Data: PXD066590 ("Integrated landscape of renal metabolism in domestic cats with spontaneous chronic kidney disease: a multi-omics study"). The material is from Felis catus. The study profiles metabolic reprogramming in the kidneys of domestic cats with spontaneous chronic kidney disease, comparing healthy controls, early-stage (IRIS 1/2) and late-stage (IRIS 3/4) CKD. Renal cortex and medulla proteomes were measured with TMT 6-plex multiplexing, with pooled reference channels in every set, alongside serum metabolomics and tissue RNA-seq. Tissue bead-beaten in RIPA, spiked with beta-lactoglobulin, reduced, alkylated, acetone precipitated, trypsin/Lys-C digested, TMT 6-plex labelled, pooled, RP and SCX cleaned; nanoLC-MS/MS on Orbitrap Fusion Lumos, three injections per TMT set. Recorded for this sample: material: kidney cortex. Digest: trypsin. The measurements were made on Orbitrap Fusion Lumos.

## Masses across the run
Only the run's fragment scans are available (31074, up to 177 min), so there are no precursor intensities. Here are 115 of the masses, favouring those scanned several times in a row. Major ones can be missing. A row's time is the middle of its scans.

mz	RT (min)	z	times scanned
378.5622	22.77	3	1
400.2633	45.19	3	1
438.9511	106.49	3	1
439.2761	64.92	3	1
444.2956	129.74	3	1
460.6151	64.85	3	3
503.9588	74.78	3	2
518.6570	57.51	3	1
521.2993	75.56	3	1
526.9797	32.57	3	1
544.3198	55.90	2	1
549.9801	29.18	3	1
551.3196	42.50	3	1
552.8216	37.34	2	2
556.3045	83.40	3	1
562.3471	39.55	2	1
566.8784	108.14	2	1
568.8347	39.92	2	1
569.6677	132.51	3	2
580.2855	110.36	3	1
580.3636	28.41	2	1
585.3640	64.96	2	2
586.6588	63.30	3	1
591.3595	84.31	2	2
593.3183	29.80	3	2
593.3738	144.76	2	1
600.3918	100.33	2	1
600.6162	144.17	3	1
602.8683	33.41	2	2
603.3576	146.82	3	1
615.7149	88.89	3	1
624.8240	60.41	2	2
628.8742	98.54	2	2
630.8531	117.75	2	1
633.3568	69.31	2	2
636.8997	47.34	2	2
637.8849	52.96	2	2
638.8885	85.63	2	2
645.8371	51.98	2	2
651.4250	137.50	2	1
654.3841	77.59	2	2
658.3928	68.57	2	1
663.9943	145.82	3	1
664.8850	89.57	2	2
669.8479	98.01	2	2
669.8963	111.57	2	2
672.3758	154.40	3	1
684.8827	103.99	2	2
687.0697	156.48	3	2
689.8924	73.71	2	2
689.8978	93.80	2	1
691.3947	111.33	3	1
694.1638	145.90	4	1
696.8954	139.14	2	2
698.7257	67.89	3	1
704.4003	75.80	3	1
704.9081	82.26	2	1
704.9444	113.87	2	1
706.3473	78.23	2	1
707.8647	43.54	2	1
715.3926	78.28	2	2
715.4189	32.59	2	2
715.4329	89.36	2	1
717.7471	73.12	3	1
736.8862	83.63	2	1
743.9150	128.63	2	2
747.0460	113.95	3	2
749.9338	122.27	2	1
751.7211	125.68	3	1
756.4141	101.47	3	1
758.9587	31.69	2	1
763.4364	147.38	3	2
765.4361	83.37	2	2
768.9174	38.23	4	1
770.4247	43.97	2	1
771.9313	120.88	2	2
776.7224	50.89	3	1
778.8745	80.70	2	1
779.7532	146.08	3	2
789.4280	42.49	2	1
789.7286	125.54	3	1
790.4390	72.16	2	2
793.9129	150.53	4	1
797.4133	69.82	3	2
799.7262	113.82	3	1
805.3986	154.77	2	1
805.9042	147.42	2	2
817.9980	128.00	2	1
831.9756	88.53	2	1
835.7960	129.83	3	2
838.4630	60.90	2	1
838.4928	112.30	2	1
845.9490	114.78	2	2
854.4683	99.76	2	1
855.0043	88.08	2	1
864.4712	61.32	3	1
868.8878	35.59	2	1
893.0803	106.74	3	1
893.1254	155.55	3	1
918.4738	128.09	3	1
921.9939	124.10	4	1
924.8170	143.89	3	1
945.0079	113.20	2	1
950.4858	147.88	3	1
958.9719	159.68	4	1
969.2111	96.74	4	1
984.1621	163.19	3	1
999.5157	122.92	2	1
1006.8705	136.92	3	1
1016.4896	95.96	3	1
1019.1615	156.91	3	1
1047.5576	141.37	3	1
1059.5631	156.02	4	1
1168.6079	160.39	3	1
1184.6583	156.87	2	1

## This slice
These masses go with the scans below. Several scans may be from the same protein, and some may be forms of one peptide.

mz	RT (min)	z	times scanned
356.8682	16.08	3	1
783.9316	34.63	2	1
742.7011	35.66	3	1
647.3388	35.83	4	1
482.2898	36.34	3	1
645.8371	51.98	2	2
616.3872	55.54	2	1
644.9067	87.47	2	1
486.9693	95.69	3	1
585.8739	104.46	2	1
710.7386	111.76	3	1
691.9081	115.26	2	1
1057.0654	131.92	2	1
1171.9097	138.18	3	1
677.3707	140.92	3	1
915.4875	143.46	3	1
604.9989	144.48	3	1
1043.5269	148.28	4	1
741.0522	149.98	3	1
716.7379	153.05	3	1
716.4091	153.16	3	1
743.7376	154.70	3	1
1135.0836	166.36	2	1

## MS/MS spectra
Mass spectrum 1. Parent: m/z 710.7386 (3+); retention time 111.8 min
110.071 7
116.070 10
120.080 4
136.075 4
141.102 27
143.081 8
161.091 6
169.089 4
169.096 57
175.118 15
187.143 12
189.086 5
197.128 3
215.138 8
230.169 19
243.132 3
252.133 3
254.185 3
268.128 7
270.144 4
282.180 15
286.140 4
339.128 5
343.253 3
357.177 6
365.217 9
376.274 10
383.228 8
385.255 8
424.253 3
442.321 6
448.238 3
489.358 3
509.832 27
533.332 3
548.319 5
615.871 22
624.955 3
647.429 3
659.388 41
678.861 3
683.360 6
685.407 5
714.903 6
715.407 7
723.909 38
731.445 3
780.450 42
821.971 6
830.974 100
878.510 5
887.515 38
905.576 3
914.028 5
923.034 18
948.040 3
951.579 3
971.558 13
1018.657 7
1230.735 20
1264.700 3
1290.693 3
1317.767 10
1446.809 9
Peak identities: 175.118 [y1 +R] | 385.255 [y3 +PL] | 548.319 [y4 +Y] | 905.576 [y5 +K[+229.1629]] | 1018.657 [y6 +I] | 509.832 [y6 2+] | 1230.735 [y8 +PD] | 615.871 [y8 2+] | 1317.767 [y9 +S] | 659.388 [y9 2+] | 1446.809 [y10 +E] | 723.909 [y10 2+] | 780.450 [y11 2+ +L] | 830.974 [y12 2+ +T] | 887.515 [y13 2+ +I] | 923.034 [y14 2+ +A] | 971.558 [y15 2+ +P] | 189.086 [b2 +ST] | 286.140 [b3 +P] | 357.177 [b4 +A] | 714.903 [y10-H2O 2+] | 821.971 [y12-H2O 2+] | 878.510 [y13-H2O 2+] | 914.028 [y14-H2O 2+] | 268.128 [b3-H2O] | 161.091 [a2] | 141.102 [internal PA-CO] | 169.096 [internal PA] | 187.143 [internal IT-CO] | 197.128 [internal IT-H2O] | 215.138 [internal IT] | 243.132 [internal LE] | 252.133 [internal TPA-H2O] | 270.144 [internal TPA] | 282.180 [internal PAI] | 383.228 [internal TPAI] | 136.075 [immonium Y] | 230.169 [whole tag] | 715.407 [y10-H2O 2+ isotope]
Candidate: STPAITLESPDIK[+229.1629]YPLR, high, 99%
Protein: NADH-cytochrome b5 reductase (CYB5R3, A0A1W7GKK0)

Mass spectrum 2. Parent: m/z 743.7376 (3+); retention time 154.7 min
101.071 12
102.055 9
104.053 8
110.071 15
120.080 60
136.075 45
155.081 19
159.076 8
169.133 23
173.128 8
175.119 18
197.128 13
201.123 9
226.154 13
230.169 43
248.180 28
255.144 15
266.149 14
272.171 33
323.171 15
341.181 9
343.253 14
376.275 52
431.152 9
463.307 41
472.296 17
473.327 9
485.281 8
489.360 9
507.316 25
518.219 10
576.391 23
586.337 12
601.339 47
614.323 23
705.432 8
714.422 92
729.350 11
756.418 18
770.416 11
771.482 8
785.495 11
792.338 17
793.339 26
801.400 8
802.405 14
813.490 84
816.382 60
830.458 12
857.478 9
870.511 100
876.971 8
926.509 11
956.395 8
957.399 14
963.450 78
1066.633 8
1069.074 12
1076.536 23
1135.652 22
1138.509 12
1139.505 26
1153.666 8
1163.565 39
Peak identities: 175.119 [y1 +R] | 272.171 [y2 +P] | 485.281 [y4 +NV] | 614.323 [y5 +E] | 729.350 [y6 +D] | 816.382 [y7 +S] | 963.450 [y8 +F] | 1076.536 [y9 +L] | 1163.565 [y10 +S] | 343.253 [b1 +[+229.1629]-L] | 472.296 [b2 +E] | 601.339 [b3 +E] | 714.422 [b4 +L] | 813.490 [b5 +V] | 870.511 [b6 +G] | 1066.633 [b8 +PV] | 1153.666 [b9 +S] | 255.144 [y2-NH3] | 1135.652 [b9-H2O] | 785.495 [a5] | 155.081 [internal GP] | 169.133 [internal PV-CO] | 173.128 [internal SL-CO] | 197.128 [internal PV] | 201.123 [internal SL] | 341.181 [internal GPVS] | 102.055 [immonium E] | 120.080 [immonium F] | 230.169 [whole tag]
Candidate: [+229.1629]-LEELVGPVSLFSDENVPR, high, 99%
Protein: MYB binding protein 1a (MYBBP1A, A0ABI8AC58)

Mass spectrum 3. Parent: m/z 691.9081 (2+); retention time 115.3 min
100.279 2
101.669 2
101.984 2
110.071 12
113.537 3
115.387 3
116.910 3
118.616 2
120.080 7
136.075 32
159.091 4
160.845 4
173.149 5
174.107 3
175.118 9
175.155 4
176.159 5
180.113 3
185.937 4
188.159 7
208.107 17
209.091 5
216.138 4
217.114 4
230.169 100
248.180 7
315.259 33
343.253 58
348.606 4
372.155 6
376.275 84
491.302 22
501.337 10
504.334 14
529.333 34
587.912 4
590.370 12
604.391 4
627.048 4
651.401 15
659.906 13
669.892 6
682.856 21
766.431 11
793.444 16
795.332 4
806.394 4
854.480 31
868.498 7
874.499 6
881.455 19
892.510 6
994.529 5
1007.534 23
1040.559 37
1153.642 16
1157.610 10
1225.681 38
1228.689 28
Peak identities: 376.275 [y1 +K[+229.1629]] | 491.302 [y2 +D] | 590.370 [y3 +V] | 854.480 [y5 +YT] | 1040.559 [y6 +W] | 343.253 [b1 +[+229.1629]-L] | 529.333 [b2 +W] | 793.444 [b4 +YT] | 892.510 [b5 +V] | 1007.534 [b6 +D] | 874.499 [b5-H2O] | 315.259 [a1] | 501.337 [a2] | 136.075 [immonium Y] | 159.091 [immonium W] | 230.169 [whole tag]
Candidate: [+229.1629]-LWYTVDK[+229.1629], high, 98%
Protein: NADH-cytochrome b5 reductase (CYB5R3, A0A1W7GKK0)

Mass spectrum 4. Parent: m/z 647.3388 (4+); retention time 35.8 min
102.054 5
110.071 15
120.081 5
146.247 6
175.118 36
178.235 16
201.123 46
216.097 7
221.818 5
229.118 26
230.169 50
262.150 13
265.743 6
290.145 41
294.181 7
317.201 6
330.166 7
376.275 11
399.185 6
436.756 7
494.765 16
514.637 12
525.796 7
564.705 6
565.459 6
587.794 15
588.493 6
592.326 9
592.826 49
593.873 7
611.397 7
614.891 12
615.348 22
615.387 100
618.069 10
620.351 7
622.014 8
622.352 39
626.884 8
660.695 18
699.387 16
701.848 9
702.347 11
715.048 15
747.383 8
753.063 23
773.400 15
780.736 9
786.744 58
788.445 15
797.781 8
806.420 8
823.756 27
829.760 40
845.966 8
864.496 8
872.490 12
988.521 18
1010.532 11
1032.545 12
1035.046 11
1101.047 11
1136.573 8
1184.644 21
Peak identities: 175.118 [y1 +R] | 290.145 [y2 +D] | 988.521 [y6] | 494.765 [y6 2+] | 1184.644 [y8 +PV] | 592.826 [y8 2+] | 514.637 [y9 3+ +K[+229.1629]] | 864.496 [y10 2+ +W] | 622.352 [y11 3+ +H] | 660.695 [y12 3+ +D] | 715.048 [y13 3+ +Y] | 753.063 [y14 3+ +N] | 786.744 [y15 3+ +T] | 829.760 [y16 3+ +E] | 229.118 [b2 +VE] | 330.166 [b3 +T] | 701.848 [b9 2+] | 201.123 [a2] | 216.097 [internal TN] | 294.181 [internal PVP] | 699.387 [internal PEK[+229.1629]D] | 102.054 [immonium E] | 110.071 [immonium H] | 230.169 [whole tag] | 702.347 [b9 2+ isotope]
Candidate: VETNYDHWK[+229.1629]PVPEK[+229.1629]DDR, high, 99%
Protein: N-acylethanolamine-hydrolyzing acid amidase (NAAA, A0ABI7X3P4)

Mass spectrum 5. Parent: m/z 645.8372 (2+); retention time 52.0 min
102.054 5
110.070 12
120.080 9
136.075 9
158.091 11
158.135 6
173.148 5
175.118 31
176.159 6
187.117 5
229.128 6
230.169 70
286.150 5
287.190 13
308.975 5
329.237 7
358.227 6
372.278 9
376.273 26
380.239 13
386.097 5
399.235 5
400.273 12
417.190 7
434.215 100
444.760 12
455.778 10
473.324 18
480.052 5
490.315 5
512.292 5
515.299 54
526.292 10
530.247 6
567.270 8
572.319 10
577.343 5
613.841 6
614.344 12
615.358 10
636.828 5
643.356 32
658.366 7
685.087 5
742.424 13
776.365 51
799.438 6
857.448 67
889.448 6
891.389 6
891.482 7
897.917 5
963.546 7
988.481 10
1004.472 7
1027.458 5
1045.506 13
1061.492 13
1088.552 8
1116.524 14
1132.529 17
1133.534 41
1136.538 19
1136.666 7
Peak identities: 175.118 [y1 +R] | 434.215 [y4 +MGA] | 776.365 [y8] | 891.389 [y9 +D] | 1004.472 [y10 +L] | 287.190 [b1 +[+229.1629]-G] | 400.273 [b2 +L] | 515.299 [b3 +D] | 572.319 [b4 +G] | 643.356 [b5 +A] | 742.424 [b6 +V] | 857.448 [b7 +D] | 988.481 [b8 +M] | 1045.506 [b9 +G] | 158.091 [y1-NH3] | 229.128 [y2-NH3] | 286.150 [y3-NH3] | 417.190 [y4-NH3] | 372.278 [a2] | 615.358 [a5] | 636.828 [precursor-H2O 2+] | 230.169 [whole tag]
Candidate: [+229.1629]-GLDGAVDMGAR, high, 99%
Protein: Aldehyde dehydrogenase family 16 member A1 (ALDH16A1, A0ABI7Z9S8)

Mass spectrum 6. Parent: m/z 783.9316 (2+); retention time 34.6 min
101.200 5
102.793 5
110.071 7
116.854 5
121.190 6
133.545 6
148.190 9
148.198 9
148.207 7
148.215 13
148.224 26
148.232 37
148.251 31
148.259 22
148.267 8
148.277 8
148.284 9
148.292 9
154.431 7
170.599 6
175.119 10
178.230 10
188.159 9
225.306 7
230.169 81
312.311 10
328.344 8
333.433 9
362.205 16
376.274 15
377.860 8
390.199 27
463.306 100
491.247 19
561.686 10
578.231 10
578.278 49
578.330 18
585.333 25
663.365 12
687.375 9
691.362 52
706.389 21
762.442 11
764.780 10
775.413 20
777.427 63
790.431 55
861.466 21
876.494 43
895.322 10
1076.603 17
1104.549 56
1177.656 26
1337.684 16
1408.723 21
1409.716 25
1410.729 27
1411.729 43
Peak identities: 376.274 [y1 +K[+229.1629]] | 463.306 [y2 +S] | 578.330 [y3 +D] | 706.389 [y4 +Q] | 777.427 [y5 +A] | 876.494 [y6 +V] | 1076.603 [y8 +SI] | 1177.656 [y9 +T] | 390.199 [b1 +[+229.1629]-C[+57.0215]] | 491.247 [b2 +T] | 578.278 [b3 +S] | 691.362 [b4 +I] | 790.431 [b5 +V] | 861.466 [b6 +A] | 1104.549 [b8 +QD] | 362.205 [a1] | 663.365 [a4] | 775.413 [precursor-NH3 2+] | 230.169 [whole tag]
Candidate: [+229.1629]-C[+57.0215]TSIVAQDSK[+229.1629], high, 99%
Protein: N-acylethanolamine-hydrolyzing acid amidase (NAAA, A0ABI7X3P4)

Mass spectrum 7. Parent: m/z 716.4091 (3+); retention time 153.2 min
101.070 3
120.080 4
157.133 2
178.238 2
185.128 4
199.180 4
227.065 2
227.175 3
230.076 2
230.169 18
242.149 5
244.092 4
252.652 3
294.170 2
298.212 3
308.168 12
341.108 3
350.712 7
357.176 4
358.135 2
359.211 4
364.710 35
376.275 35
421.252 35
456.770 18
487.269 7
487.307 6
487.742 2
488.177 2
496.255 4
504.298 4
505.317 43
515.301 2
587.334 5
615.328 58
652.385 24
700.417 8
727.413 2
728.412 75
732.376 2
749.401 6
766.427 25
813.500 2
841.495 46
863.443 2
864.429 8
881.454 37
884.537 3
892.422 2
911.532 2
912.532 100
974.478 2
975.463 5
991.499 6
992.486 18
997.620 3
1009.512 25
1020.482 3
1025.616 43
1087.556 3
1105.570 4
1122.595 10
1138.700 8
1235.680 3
Peak identities: 376.275 [y1 +K[+229.1629]] | 505.317 [y2 +E] | 652.385 [y3 +F] | 766.427 [y4 +N] | 881.454 [y5 +D] | 1009.512 [y6 +Q] | 1122.595 [y7 +L] | 1235.680 [y8 +L] | 359.211 [b1 +[+229.1629]-E] | 487.269 [b2 +Q] | 615.328 [b3 +Q] | 728.412 [b4 +I] | 841.495 [b5 +L] | 912.532 [b6 +A] | 1025.616 [b7 +L] | 1138.700 [b8 +L] | 487.307 [y2-H2O] | 749.401 [y4-NH3] | 863.443 [y5-H2O] | 864.429 [y5-NH3] | 991.499 [y6-H2O] | 992.486 [y6-NH3] | 496.255 [y6-H2O 2+] | 1105.570 [y7-NH3] | 587.334 [a3] | 700.417 [a4] | 813.500 [a5] | 884.537 [a6] | 997.620 [a7] | 157.133 [internal LA-CO] | 185.128 [internal LA] | 199.180 [internal IL-CO] | 227.175 [internal IL] | 230.076 [internal DN] | 242.149 [internal QI] | 244.092 [internal QD] | 298.212 [internal ILA] | 357.176 [internal LQD] | 358.135 [internal QDN] | 101.070 [immonium Q] | 120.080 [immonium F] | 230.169 [whole tag]
Candidate: [+229.1629]-EQQILALLQDNFEK[+229.1629], high, 99%
Protein: Endoribonuclease LACTB2 (LACTB2, A0ABI7W6Y1)

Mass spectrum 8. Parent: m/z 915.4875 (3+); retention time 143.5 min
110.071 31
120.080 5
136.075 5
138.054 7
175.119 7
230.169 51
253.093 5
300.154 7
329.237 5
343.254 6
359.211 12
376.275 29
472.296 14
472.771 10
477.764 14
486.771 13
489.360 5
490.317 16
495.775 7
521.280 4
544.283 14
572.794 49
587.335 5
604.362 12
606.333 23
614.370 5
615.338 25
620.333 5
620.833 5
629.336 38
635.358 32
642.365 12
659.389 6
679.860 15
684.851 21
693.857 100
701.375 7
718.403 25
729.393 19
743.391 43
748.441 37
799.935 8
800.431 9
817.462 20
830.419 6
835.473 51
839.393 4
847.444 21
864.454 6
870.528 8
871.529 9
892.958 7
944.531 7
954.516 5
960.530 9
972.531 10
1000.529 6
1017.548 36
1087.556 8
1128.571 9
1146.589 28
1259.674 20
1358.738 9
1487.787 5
Peak identities: 376.275 [y1 +K[+229.1629]] | 490.317 [y2 +N] | 604.362 [y3 +N] | 718.403 [y4 +N] | 847.444 [y5 +E] | 960.530 [y6 +L] | 1017.548 [y7 +G] | 1146.589 [y8 +E] | 1259.674 [y9 +I] | 1358.738 [y10 +V] | 1487.787 [y11 +E] | 359.211 [b1 +[+229.1629]-E] | 472.296 [b2 +L] | 635.358 [b3 +Y] | 748.441 [b4 +L] | 835.473 [b5 +S] | 972.531 [b6 +H] | 486.771 [b6 2+] | 1087.556 [b7 +N[+0.9840]] | 544.283 [b7 2+] | 572.794 [b8 2+ +G] | 629.336 [b9 2+ +I] | 693.857 [b10 2+ +E] | 743.391 [b11 2+ +V] | 799.935 [b12 2+ +I] | 864.454 [b13 2+ +E] | 892.958 [b14 2+ +G] | 587.335 [y3-NH3] | 701.375 [y4-NH3] | 830.419 [y5-NH3] | 1000.529 [y7-NH3] | 1128.571 [y8-H2O] | 817.462 [b5-H2O] | 954.516 [b6-H2O] | 477.764 [b6-H2O 2+] | 620.333 [b9-H2O 2+] | 684.851 [b10-H2O 2+] | 944.531 [a6] | 253.093 [internal HN[+0.9840]] | 300.154 [internal GIE] | 110.071 [immonium H] | 136.075 [immonium Y] | 230.169 [whole tag] | 620.833 [b9-H2O 2+ isotope] | 800.431 [b12 2+ isotope]
Candidate: [+229.1629]-ELYLSHN[+0.9840]GIEVIEGLENNNK[+229.1629], high, 99%
Protein: Protein phosphatase 1 regulatory subunit 7 (PPP1R7, A0ABI7XGP7)

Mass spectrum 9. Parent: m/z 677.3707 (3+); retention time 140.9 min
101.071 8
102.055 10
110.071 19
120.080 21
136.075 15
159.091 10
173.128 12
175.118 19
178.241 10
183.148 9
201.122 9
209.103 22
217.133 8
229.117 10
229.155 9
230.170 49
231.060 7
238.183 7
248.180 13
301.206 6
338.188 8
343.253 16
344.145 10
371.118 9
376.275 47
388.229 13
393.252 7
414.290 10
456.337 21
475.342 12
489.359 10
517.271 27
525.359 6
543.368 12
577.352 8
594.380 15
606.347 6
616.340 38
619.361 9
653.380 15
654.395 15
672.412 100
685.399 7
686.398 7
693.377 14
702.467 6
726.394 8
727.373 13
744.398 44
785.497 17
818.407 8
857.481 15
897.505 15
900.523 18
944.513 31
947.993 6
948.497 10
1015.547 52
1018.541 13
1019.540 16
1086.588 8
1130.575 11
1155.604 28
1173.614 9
Peak identities: 175.118 [y1 +R] | 388.229 [y3 +NV] | 517.271 [y4 +E] | 616.340 [y5 +V] | 744.398 [y6 +Q] | 857.481 [y7 +L] | 944.513 [y8 +S] | 1130.575 [y10 +DA] | 343.253 [b1 +[+229.1629]-L] | 456.337 [b2 +I] | 543.368 [b3 +S] | 672.412 [b4 +E] | 785.497 [b5 +L] | 900.523 [b6 +D] | 1015.547 [b7 +D] | 1086.588 [b8 +A] | 1173.614 [b9 +S] | 726.394 [y6-H2O] | 727.373 [y6-NH3] | 525.359 [b3-H2O] | 654.395 [b4-H2O] | 1155.604 [b9-H2O] | 173.128 [internal IS-CO] | 201.122 [internal IS] | 229.117 [internal LD] | 231.060 [internal DD] | 344.145 [internal LDD] | 101.071 [immonium Q] | 102.055 [immonium E] | 230.170 [whole tag]
Candidate: [+229.1629]-LISELDDASLQVENVR, high, 99%
Protein: Utrophin (UTRN, A0ABI7X2K6)

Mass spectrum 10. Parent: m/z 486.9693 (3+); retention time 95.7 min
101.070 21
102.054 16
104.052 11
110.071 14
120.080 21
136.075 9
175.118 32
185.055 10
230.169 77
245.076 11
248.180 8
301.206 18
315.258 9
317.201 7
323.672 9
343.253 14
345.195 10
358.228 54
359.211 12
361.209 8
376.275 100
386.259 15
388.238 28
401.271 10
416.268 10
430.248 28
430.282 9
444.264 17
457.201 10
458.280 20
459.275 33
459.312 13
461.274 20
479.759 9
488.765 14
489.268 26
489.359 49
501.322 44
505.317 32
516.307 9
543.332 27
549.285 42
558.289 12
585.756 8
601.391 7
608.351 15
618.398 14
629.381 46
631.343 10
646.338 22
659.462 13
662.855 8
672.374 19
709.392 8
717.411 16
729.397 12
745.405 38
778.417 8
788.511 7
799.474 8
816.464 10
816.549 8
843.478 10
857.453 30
Peak identities: 376.275 [y1 +K[+229.1629]] | 489.359 [y2 +L] | 659.462 [y4 +GL] | 345.195 [b1 +[+229.1629]-D] | 444.264 [b2 +V] | 543.332 [b3 +V] | 672.374 [b4 +E] | 857.453 [b6 +QG] | 317.201 [a1] | 416.268 [a2] | 101.070 [immonium Q] | 102.054 [immonium E] | 230.169 [whole tag]
Candidate: [+229.1629]-DVVEQGLLK[+229.1629], high, 99%
Protein: MYB binding protein 1a (MYBBP1A, A0ABI8AC58)

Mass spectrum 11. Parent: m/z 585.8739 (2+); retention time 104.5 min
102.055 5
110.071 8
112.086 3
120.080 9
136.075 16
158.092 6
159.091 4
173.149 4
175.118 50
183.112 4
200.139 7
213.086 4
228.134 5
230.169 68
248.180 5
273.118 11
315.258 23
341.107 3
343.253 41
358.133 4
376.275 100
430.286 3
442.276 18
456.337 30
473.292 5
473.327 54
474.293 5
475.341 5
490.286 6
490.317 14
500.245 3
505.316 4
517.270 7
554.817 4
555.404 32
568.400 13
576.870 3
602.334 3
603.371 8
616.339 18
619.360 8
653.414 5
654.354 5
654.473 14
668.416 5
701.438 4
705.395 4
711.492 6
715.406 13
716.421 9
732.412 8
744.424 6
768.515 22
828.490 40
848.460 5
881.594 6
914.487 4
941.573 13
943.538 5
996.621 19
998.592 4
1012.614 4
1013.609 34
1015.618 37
Peak identities: 175.118 [y1 +R] | 517.270 [y5] | 616.339 [y6 +V] | 715.406 [y7 +V] | 828.490 [y8 +L] | 343.253 [b1 +[+229.1629]-I] | 456.337 [b2 +L] | 555.404 [b3 +V] | 654.473 [b4 +V] | 711.492 [b5 +G] | 768.515 [b6 +G] | 881.594 [b7 +I] | 996.621 [b8 +D] | 158.092 [y1-NH3] | 273.118 [y2-NH3] | 500.245 [y5-NH3] | 315.258 [a1] | 576.870 [precursor-H2O 2+] | 228.134 [internal GGI] | 112.086 [immonium R-NH3] | 230.169 [whole tag]
Candidate: [+229.1629]-ILVVGGIDR, high, 99%
Protein: Lysine--tRNA ligase (KARS1, A0ABI7W7T6)

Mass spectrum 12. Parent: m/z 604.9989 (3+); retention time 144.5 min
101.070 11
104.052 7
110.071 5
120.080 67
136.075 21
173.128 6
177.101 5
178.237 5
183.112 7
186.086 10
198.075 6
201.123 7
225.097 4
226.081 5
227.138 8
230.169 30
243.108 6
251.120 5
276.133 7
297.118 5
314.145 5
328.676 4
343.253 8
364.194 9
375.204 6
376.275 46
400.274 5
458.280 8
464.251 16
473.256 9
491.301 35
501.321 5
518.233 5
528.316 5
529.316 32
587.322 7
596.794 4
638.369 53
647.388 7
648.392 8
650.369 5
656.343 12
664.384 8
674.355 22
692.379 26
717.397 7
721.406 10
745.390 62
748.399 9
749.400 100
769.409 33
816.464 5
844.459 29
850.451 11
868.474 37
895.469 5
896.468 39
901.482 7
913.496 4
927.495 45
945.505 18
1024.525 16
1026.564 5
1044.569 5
Peak identities: 376.275 [y1 +K[+229.1629]] | 491.301 [y2 +D] | 638.369 [y3 +F] | 769.409 [y4 +M] | 868.474 [y5 +V] | 343.253 [b1 +[+229.1629]-L] | 458.280 [b2 +D] | 587.322 [b3 +E] | 674.355 [b4 +S] | 745.390 [b5 +A] | 844.459 [b6 +V] | 945.505 [b7 +T] | 1044.569 [b8 +V] | 656.343 [b4-H2O] | 927.495 [b7-H2O] | 1026.564 [b8-H2O] | 717.397 [a5] | 816.464 [a6] | 173.128 [internal VT-CO] | 183.112 [internal VT-H2O] | 201.123 [internal VT] | 104.052 [immonium M] | 120.080 [immonium F] | 230.169 [whole tag]
Candidate: [+229.1629]-LDESAVTVMFDK[+229.1629], high, 99%
Protein: Hyaluronan mediated motility receptor (HMMR, A0ABI7WVI6)

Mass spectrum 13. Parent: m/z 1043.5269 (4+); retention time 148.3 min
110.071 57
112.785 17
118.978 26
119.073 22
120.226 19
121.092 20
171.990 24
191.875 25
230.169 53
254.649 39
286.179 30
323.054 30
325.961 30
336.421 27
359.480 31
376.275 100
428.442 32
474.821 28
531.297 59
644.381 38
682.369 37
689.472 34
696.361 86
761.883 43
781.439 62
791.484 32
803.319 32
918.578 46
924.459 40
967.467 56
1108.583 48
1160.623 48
Peak identities: 376.275 [y1 +K[+229.1629]] | 689.472 [y4 +TLV] | 918.578 [y6 +TQ] | 531.297 [b3 +[+229.1629]-SVD] | 644.381 [b4 +L] | 781.439 [b5 +H] | 1108.583 [b8 +PTE] | 696.361 [b10 2+ +PW] | 761.883 [b11 2+ +M] | 110.071 [immonium H] | 230.169 [whole tag]
Candidate: [+229.1629]-SVDLHPTEPWMLASLYN[+0.9840]GSVC[+57.0215]VWNHETQTLVK[+229.1629], medium, 75% or [+229.1629]-SVDLHPTEPWMLASLYNGSVC[+57.0215]VWN[+0.9840]HETQTLVK[+229.1629], very low, 15%
Protein: Coatomer subunit beta' (COPB2, A0ABI7XSD1)

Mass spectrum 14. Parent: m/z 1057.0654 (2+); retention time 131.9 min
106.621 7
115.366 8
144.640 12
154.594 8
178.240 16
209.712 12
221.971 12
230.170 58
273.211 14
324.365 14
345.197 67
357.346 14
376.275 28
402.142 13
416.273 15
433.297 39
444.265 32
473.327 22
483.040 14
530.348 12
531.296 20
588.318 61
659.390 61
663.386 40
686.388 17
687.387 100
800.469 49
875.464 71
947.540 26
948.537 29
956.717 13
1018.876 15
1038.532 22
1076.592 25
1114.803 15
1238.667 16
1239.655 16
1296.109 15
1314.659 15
Peak identities: 376.275 [y1 +K[+229.1629]] | 433.297 [y2 +G] | 663.386 [y4 +TE] | 875.464 [y6 +PD] | 1038.532 [y7 +Y] | 345.197 [b1 +[+229.1629]-D] | 444.265 [b2 +V] | 531.296 [b3 +S] | 588.318 [b4 +G] | 687.387 [b5 +V] | 800.469 [b6 +L] | 947.540 [b7 +F] | 1238.667 [b9 +QY] | 416.273 [a2] | 659.390 [a5] | 230.170 [whole tag] | 948.537 [b7 isotope]
Candidate: [+229.1629]-DVSGVLFQYPDTEGK[+229.1629], high, 99%
Protein: Glycine cleavage system P protein (GLDC, A0ABI7X759)

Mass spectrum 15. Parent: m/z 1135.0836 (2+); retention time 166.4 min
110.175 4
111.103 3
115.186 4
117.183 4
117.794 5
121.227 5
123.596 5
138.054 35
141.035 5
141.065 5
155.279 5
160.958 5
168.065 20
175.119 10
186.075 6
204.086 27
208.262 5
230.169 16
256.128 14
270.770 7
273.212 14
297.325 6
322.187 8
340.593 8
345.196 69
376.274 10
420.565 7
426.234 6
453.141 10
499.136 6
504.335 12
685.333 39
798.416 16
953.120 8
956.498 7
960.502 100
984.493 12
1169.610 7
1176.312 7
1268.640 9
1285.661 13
Peak identities: 175.119 [y1 +R] | 322.187 [y2 +F] | 960.502 [y8] | 1285.661 [y11 +PLD] | 345.196 [b1 +[+229.1629]-N[+0.9840]] | 685.333 [b5] | 798.416 [b6 +I] | 984.493 [b7 +W] | 1268.640 [y11-NH3] | 956.498 [a7] | 230.169 [whole tag]
Candidate: [+229.1629]-N[+0.9840]GPADIWPLDPLNGAWFR, fairly high, 90%
Protein: N-acylethanolamine-hydrolyzing acid amidase (NAAA, A0ABI7X3P4)

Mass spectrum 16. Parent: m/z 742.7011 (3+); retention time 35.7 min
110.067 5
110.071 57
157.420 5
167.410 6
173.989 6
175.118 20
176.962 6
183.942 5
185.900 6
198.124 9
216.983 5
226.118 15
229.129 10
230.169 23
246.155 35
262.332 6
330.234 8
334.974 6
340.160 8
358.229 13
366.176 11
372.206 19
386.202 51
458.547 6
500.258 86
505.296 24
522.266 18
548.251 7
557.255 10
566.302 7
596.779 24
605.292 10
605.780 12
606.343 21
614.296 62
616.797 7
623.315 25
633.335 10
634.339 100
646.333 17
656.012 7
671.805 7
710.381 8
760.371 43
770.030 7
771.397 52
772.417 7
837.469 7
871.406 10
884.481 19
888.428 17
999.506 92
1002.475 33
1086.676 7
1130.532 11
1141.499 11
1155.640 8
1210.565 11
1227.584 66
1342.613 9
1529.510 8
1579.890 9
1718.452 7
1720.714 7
Peak identities: 175.118 [y1 +R] | 246.155 [y2 +A] | 522.266 [y4 +FE] | 623.315 [y5 +T] | 760.371 [y6 +H] | 888.428 [y7 +Q] | 1002.475 [y8 +N] | 1130.532 [y9 +Q] | 1227.584 [y10 +P] | 614.296 [y10 2+] | 1342.613 [y11 +D] | 671.805 [y11 2+] | 358.229 [b1 +[+229.1629]-Q] | 505.296 [b2 +F] | 634.339 [b3 +E] | 771.397 [b4 +H] | 386.202 [b4 2+] | 884.481 [b5 +L] | 999.506 [b6 +D] | 500.258 [b6 2+] | 229.129 [y2-NH3] | 871.406 [y7-NH3] | 557.255 [y9-NH3 2+] | 1210.565 [y10-NH3] | 605.292 [y10-H2O 2+] | 605.780 [y10-NH3 2+] | 330.234 [a1] | 606.343 [a3] | 198.124 [internal PQ-CO] | 226.118 [internal PQ] | 340.160 [internal PQN] | 366.176 [internal HLD] | 110.071 [immonium H] | 230.169 [whole tag]
Candidate: [+229.1629]-QFEHLDPQNQHTFEAR, high, 99%
Protein: Nucleobindin-1 (NUCB1, A0ABI8A8E5)

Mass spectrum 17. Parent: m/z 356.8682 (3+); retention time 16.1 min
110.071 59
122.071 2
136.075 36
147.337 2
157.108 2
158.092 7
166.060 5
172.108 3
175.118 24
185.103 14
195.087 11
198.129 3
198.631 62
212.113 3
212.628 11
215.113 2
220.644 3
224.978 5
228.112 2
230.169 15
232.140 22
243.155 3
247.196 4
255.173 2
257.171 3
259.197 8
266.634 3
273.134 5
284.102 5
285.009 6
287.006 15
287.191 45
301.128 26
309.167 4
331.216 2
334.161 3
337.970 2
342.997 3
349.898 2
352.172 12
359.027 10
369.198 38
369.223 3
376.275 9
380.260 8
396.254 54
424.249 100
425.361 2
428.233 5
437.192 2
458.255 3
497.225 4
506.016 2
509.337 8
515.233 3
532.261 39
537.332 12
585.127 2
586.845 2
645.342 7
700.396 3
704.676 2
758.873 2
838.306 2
Peak identities: 175.118 [y1 +R] | 232.140 [y2 +G] | 369.198 [y3 +H] | 185.103 [y3 2+] | 532.261 [y4 +Y] | 266.634 [y4 2+] | 645.342 [y5 +I] | 287.191 [b1 +[+229.1629]-G] | 424.249 [b2 +H] | 212.628 [b2 2+] | 537.332 [b3 +I] | 700.396 [b4 +Y] | 157.108 [y1-H2O] | 158.092 [y1-NH3] | 215.113 [y2-NH3] | 352.172 [y3-NH3] | 515.233 [y4-NH3] | 259.197 [a1] | 396.254 [a2] | 509.337 [a3] | 195.087 [internal HG] | 273.134 [internal YH-CO] | 301.128 [internal YH] | 110.071 [immonium H] | 136.075 [immonium Y] | 230.169 [whole tag]
Candidate: [+229.1629]-GHIYHGR, high, 99%
Protein: N-acylethanolamine-hydrolyzing acid amidase (NAAA, A0ABI7X3P4)

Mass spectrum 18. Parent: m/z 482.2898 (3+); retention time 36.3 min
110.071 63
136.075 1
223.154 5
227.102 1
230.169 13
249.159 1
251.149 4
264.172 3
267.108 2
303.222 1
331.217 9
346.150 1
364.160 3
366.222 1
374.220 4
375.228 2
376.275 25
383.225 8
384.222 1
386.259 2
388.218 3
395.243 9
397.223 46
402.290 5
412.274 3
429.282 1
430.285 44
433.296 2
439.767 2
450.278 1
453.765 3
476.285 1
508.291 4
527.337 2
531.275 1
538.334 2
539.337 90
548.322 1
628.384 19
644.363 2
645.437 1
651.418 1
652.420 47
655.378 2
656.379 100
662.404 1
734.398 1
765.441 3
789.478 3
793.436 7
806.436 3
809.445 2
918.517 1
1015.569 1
Peak identities: 376.275 [y1 +K[+229.1629]] | 539.337 [y2 +Y] | 652.420 [y3 +L] | 789.478 [y4 +H] | 395.243 [y4 2+] | 918.517 [y5 +E] | 1015.569 [y6 +P] | 508.291 [y6 2+] | 331.217 [b1 +[+229.1629]-T] | 430.285 [b2 +V] | 527.337 [b3 +P] | 656.379 [b4 +E] | 793.436 [b5 +H] | 397.223 [b5 2+] | 453.765 [b6 2+ +L] | 412.274 [b2-H2O] | 388.218 [b5-H2O 2+] | 303.222 [a1] | 402.290 [a2] | 628.384 [a4] | 765.441 [a5] | 476.285 [precursor-H2O 3+] | 223.154 [internal HL-CO] | 227.102 [internal PE] | 251.149 [internal HL] | 267.108 [internal EH] | 346.150 [internal PEH-H2O] | 364.160 [internal PEH] | 110.071 [immonium H] | 136.075 [immonium Y] | 230.169 [whole tag]
Candidate: [+229.1629]-TVPEHLYK[+229.1629], high, 99%
Protein: Endoribonuclease LACTB2 (LACTB2, A0ABI7W6Y1)

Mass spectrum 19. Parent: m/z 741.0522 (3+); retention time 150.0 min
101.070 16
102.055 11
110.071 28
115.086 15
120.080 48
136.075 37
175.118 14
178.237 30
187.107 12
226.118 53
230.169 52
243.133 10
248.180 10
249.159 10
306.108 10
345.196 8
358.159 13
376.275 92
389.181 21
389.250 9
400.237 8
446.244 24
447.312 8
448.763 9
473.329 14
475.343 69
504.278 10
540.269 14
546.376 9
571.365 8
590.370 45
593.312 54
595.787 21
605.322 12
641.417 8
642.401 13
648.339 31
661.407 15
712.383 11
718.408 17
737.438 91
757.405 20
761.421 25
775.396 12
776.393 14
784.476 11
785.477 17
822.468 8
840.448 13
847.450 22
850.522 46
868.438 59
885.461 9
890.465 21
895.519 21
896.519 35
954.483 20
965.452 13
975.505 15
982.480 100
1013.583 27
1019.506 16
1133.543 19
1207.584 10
Peak identities: 175.118 [y1 +R] | 389.250 [y3 +LT] | 504.278 [y4 +D] | 605.322 [y5 +T] | 718.408 [y6 +L] | 847.450 [y7 +E] | 975.505 [y8 +Q] | 648.339 [b4] | 761.421 [b5 +L] | 890.465 [b6 +E] | 1019.506 [b7 +E] | 1133.543 [b8 +N] | 593.312 [y10-NH3 2+] | 400.237 [b2-H2O] | 101.070 [immonium Q] | 102.055 [immonium E] | 230.169 [whole tag]
Candidate: [+229.1629]-STTELEENLQELTDLTR, high, 99%
Protein: Utrophin (UTRN, A0ABI7X2K6)

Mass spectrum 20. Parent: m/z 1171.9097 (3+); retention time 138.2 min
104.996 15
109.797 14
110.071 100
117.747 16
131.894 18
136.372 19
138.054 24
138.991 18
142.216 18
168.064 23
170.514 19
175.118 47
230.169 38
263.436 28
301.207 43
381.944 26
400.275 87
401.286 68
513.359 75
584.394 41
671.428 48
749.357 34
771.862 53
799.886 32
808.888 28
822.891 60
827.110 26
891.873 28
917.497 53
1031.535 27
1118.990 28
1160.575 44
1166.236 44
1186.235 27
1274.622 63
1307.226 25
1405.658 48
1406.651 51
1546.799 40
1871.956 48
Peak identities: 175.118 [y1 +R] | 401.286 [y3 +II] | 301.207 [b1 +[+229.1629]-A] | 400.275 [b2 +V] | 513.359 [b3 +L] | 584.394 [b4 +A] | 671.428 [b5 +S] | 917.497 [b7 +MD] | 1031.535 [b8 +N] | 1160.575 [b9 +E] | 1274.622 [b10 +N] | 1405.658 [b11 +M] | 771.862 [b12 2+ +H] | 1166.236 [precursor-NH3 3+] | 110.071 [immonium H] | 230.169 [whole tag] | 1406.651 [b11 isotope]
Candidate: [+229.1629]-AVLASMDNENMHTPDIGGQGTTSEAIQDIIR, fairly high, 90%
Protein: Isocitrate dehydrogenase [NAD] subunit, mitochondrial (IDH3G, A0ABI7VT04)

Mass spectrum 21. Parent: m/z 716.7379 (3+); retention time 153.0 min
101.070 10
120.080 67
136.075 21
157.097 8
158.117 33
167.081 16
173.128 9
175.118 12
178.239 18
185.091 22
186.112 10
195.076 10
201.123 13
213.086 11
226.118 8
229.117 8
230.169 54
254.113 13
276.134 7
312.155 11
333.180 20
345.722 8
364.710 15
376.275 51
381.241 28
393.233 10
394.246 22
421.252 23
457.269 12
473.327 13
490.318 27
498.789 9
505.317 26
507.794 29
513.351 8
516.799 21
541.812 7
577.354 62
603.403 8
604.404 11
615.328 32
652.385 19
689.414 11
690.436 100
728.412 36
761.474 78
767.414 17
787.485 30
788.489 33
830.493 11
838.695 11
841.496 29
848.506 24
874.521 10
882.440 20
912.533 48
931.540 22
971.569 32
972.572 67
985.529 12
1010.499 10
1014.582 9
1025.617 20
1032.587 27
Against scan 7, this peptide measures about 0.99 Da heavier. Shared peaks include scan 7's b3, b4, b5, b6, b7, y1, y2 and y3. Shifted by that mass: scan 7's y4 to 767.414, y5 to 882.440, y6 to 1010.499.
Peak identities: 376.275 [y1 +K[+229.1629]] | 505.317 [y2 +E] | 652.385 [y3 +F] | 767.414 [y4 +N[+0.9840]] | 882.440 [y5 +D] | 1010.499 [y6 +Q] | 615.328 [b3 +[+229.1629]-EQQ] | 728.412 [b4 +I] | 841.496 [b5 +L] | 912.533 [b6 +A] | 1025.617 [b7 +L] | 101.070 [immonium Q] | 120.080 [immonium F] | 230.169 [whole tag]
Candidate: [+229.1629]-EQQILALLQDN[+0.9840]FEK[+229.1629], high, 99%
Protein: Endoribonuclease LACTB2 (LACTB2, A0ABI7W6Y1)

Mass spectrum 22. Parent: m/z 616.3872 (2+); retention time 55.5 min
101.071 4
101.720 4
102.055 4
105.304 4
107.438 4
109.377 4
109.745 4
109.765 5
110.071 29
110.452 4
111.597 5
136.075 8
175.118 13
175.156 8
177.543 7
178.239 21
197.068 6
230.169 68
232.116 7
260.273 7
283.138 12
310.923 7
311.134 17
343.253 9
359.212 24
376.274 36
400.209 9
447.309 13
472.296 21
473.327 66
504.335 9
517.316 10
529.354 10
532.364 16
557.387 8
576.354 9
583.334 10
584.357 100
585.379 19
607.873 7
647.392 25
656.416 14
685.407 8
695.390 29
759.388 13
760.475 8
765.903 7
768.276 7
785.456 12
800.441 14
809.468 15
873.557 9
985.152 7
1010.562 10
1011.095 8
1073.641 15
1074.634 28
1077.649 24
Peak identities: 376.274 [y1 +K[+229.1629]] | 447.309 [y2 +A] | 576.354 [y3 +E] | 647.392 [y4 +A] | 760.475 [y5 +I] | 873.557 [y6 +L] | 359.212 [b1 +[+229.1629]-E] | 472.296 [b2 +L] | 585.379 [b3 +I] | 656.416 [b4 +A] | 785.456 [b5 +E] | 557.387 [a3] | 607.873 [precursor-NH3 2+] | 102.055 [immonium E] | 230.169 [whole tag]
Candidate: [+229.1629]-ELIAEAK[+229.1629], high, 98%
Protein: Utrophin (UTRN, A0ABI7X2K6)

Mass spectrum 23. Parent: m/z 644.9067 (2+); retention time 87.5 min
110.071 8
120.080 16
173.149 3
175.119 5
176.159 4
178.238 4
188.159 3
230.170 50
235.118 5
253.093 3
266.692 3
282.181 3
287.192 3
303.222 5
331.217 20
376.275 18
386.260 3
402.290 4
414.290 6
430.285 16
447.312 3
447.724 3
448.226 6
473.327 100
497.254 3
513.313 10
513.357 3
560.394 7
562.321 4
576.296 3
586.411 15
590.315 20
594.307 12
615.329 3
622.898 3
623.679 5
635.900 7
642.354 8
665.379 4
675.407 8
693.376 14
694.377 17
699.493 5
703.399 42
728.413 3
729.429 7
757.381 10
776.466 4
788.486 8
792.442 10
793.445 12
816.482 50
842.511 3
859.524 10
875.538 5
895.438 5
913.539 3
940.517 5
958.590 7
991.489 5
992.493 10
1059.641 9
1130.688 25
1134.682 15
Peak identities: 376.275 [y1 +K[+229.1629]] | 473.327 [y2 +P] | 586.411 [y3 +I] | 699.493 [y4 +L] | 859.524 [y5 +C[+57.0215]] | 958.590 [y6 +V] | 331.217 [b1 +[+229.1629]-T] | 430.285 [b2 +V] | 590.315 [b3 +C[+57.0215]] | 703.399 [b4 +L] | 816.482 [b5 +I] | 913.539 [b6 +P] | 303.222 [a1] | 402.290 [a2] | 562.321 [a3] | 675.407 [a4] | 788.486 [a5] | 635.900 [precursor-H2O 2+] | 230.170 [whole tag]
Candidate: [+229.1629]-TVC[+57.0215]LIPK[+229.1629], high, 99%
Protein: Glycine cleavage system P protein (GLDC, A0ABI7X759)
Probable second peptide in the scan: [+229.1629]-NYSVVFPHDEPLAGR [z=3] - 175.119 [y1] | 513.313 [y5] | 594.307 [b3] | 642.354 [y6] | 693.376 [b4] | 757.381 [y7] | 792.442 [b5] | 991.489 [y9]

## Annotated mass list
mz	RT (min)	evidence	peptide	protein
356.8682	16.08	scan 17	[+229.1629]-GHIYHGR	NAAA
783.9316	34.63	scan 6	[+229.1629]-C[+57.0215]TSIVAQDSK[+229.1629]	NAAA
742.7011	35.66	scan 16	[+229.1629]-QFEHLDPQNQHTFEAR	NUCB1
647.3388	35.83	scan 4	VETNYDHWK[+229.1629]PVPEK[+229.1629]DDR	NAAA
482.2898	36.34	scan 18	[+229.1629]-TVPEHLYK[+229.1629]	LACTB2
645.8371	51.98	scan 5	[+229.1629]-GLDGAVDMGAR	ALDH16A1
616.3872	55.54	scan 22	[+229.1629]-ELIAEAK[+229.1629]	UTRN
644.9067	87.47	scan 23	[+229.1629]-TVC[+57.0215]LIPK[+229.1629]	GLDC
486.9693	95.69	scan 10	[+229.1629]-DVVEQGLLK[+229.1629]	MYBBP1A
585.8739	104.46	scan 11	[+229.1629]-ILVVGGIDR	KARS1
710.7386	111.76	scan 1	STPAITLESPDIK[+229.1629]YPLR	CYB5R3
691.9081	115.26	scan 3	[+229.1629]-LWYTVDK[+229.1629]	CYB5R3
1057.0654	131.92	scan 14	[+229.1629]-DVSGVLFQYPDTEGK[+229.1629]	GLDC
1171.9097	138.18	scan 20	[+229.1629]-AVLASMDNENMHTPDIGGQGTTSEAIQDIIR	IDH3G
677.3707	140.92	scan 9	[+229.1629]-LISELDDASLQVENVR	UTRN
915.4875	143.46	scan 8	[+229.1629]-ELYLSHN[+0.9840]GIEVIEGLENNNK[+229.1629]	PPP1R7
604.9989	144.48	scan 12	[+229.1629]-LDESAVTVMFDK[+229.1629]	HMMR
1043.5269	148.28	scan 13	[+229.1629]-SVDLHPTEPWMLASLYN[+0.9840]GSVC[+57.0215]VWNHETQTLVK[+229.1629] (uncertain)	COPB2
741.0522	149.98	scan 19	[+229.1629]-STTELEENLQELTDLTR	UTRN
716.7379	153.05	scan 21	[+229.1629]-EQQILALLQDN[+0.9840]FEK[+229.1629]	LACTB2
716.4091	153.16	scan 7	[+229.1629]-EQQILALLQDNFEK[+229.1629]	LACTB2
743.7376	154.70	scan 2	[+229.1629]-LEELVGPVSLFSDENVPR	MYBBP1A
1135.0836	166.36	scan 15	[+229.1629]-N[+0.9840]GPADIWPLDPLNGAWFR	NAAA

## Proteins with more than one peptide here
- Scans 1 and 3: 2 peptides of NADH-cytochrome b5 reductase (CYB5R3, A0A1W7GKK0). These scans cover residues 7-23 and 212-218 of its 278 residues.
- Scans 2 and 10: 2 peptides of MYB binding protein 1a (MYBBP1A, A0ABI8AC58). These scans cover residues 232-249 and 290-298 of its 1365 residues.
- Scans 4, 6, 15 and 17: 4 peptides of N-acylethanolamine-hydrolyzing acid amidase (NAAA, A0ABI7X3P4). These scans cover residues 125-141 and 265-299 of its 357 residues.
- Scans 7, 18 and 21: 2 peptides of Endoribonuclease LACTB2 (LACTB2, A0ABI7W6Y1). These scans cover residues 221-234 and 248-255 of its 288 residues.
- Scans 9, 19 and 22: 3 peptides of Utrophin (UTRN, A0ABI7X2K6). These scans cover residues 1696-1711, 2115-2131 and 3317-3323 of its 3436 residues.
- Scans 14 and 23: 2 peptides of Glycine cleavage system P protein (GLDC, A0ABI7X759). These scans cover residues 257-271 and 641-647 of its 1019 residues.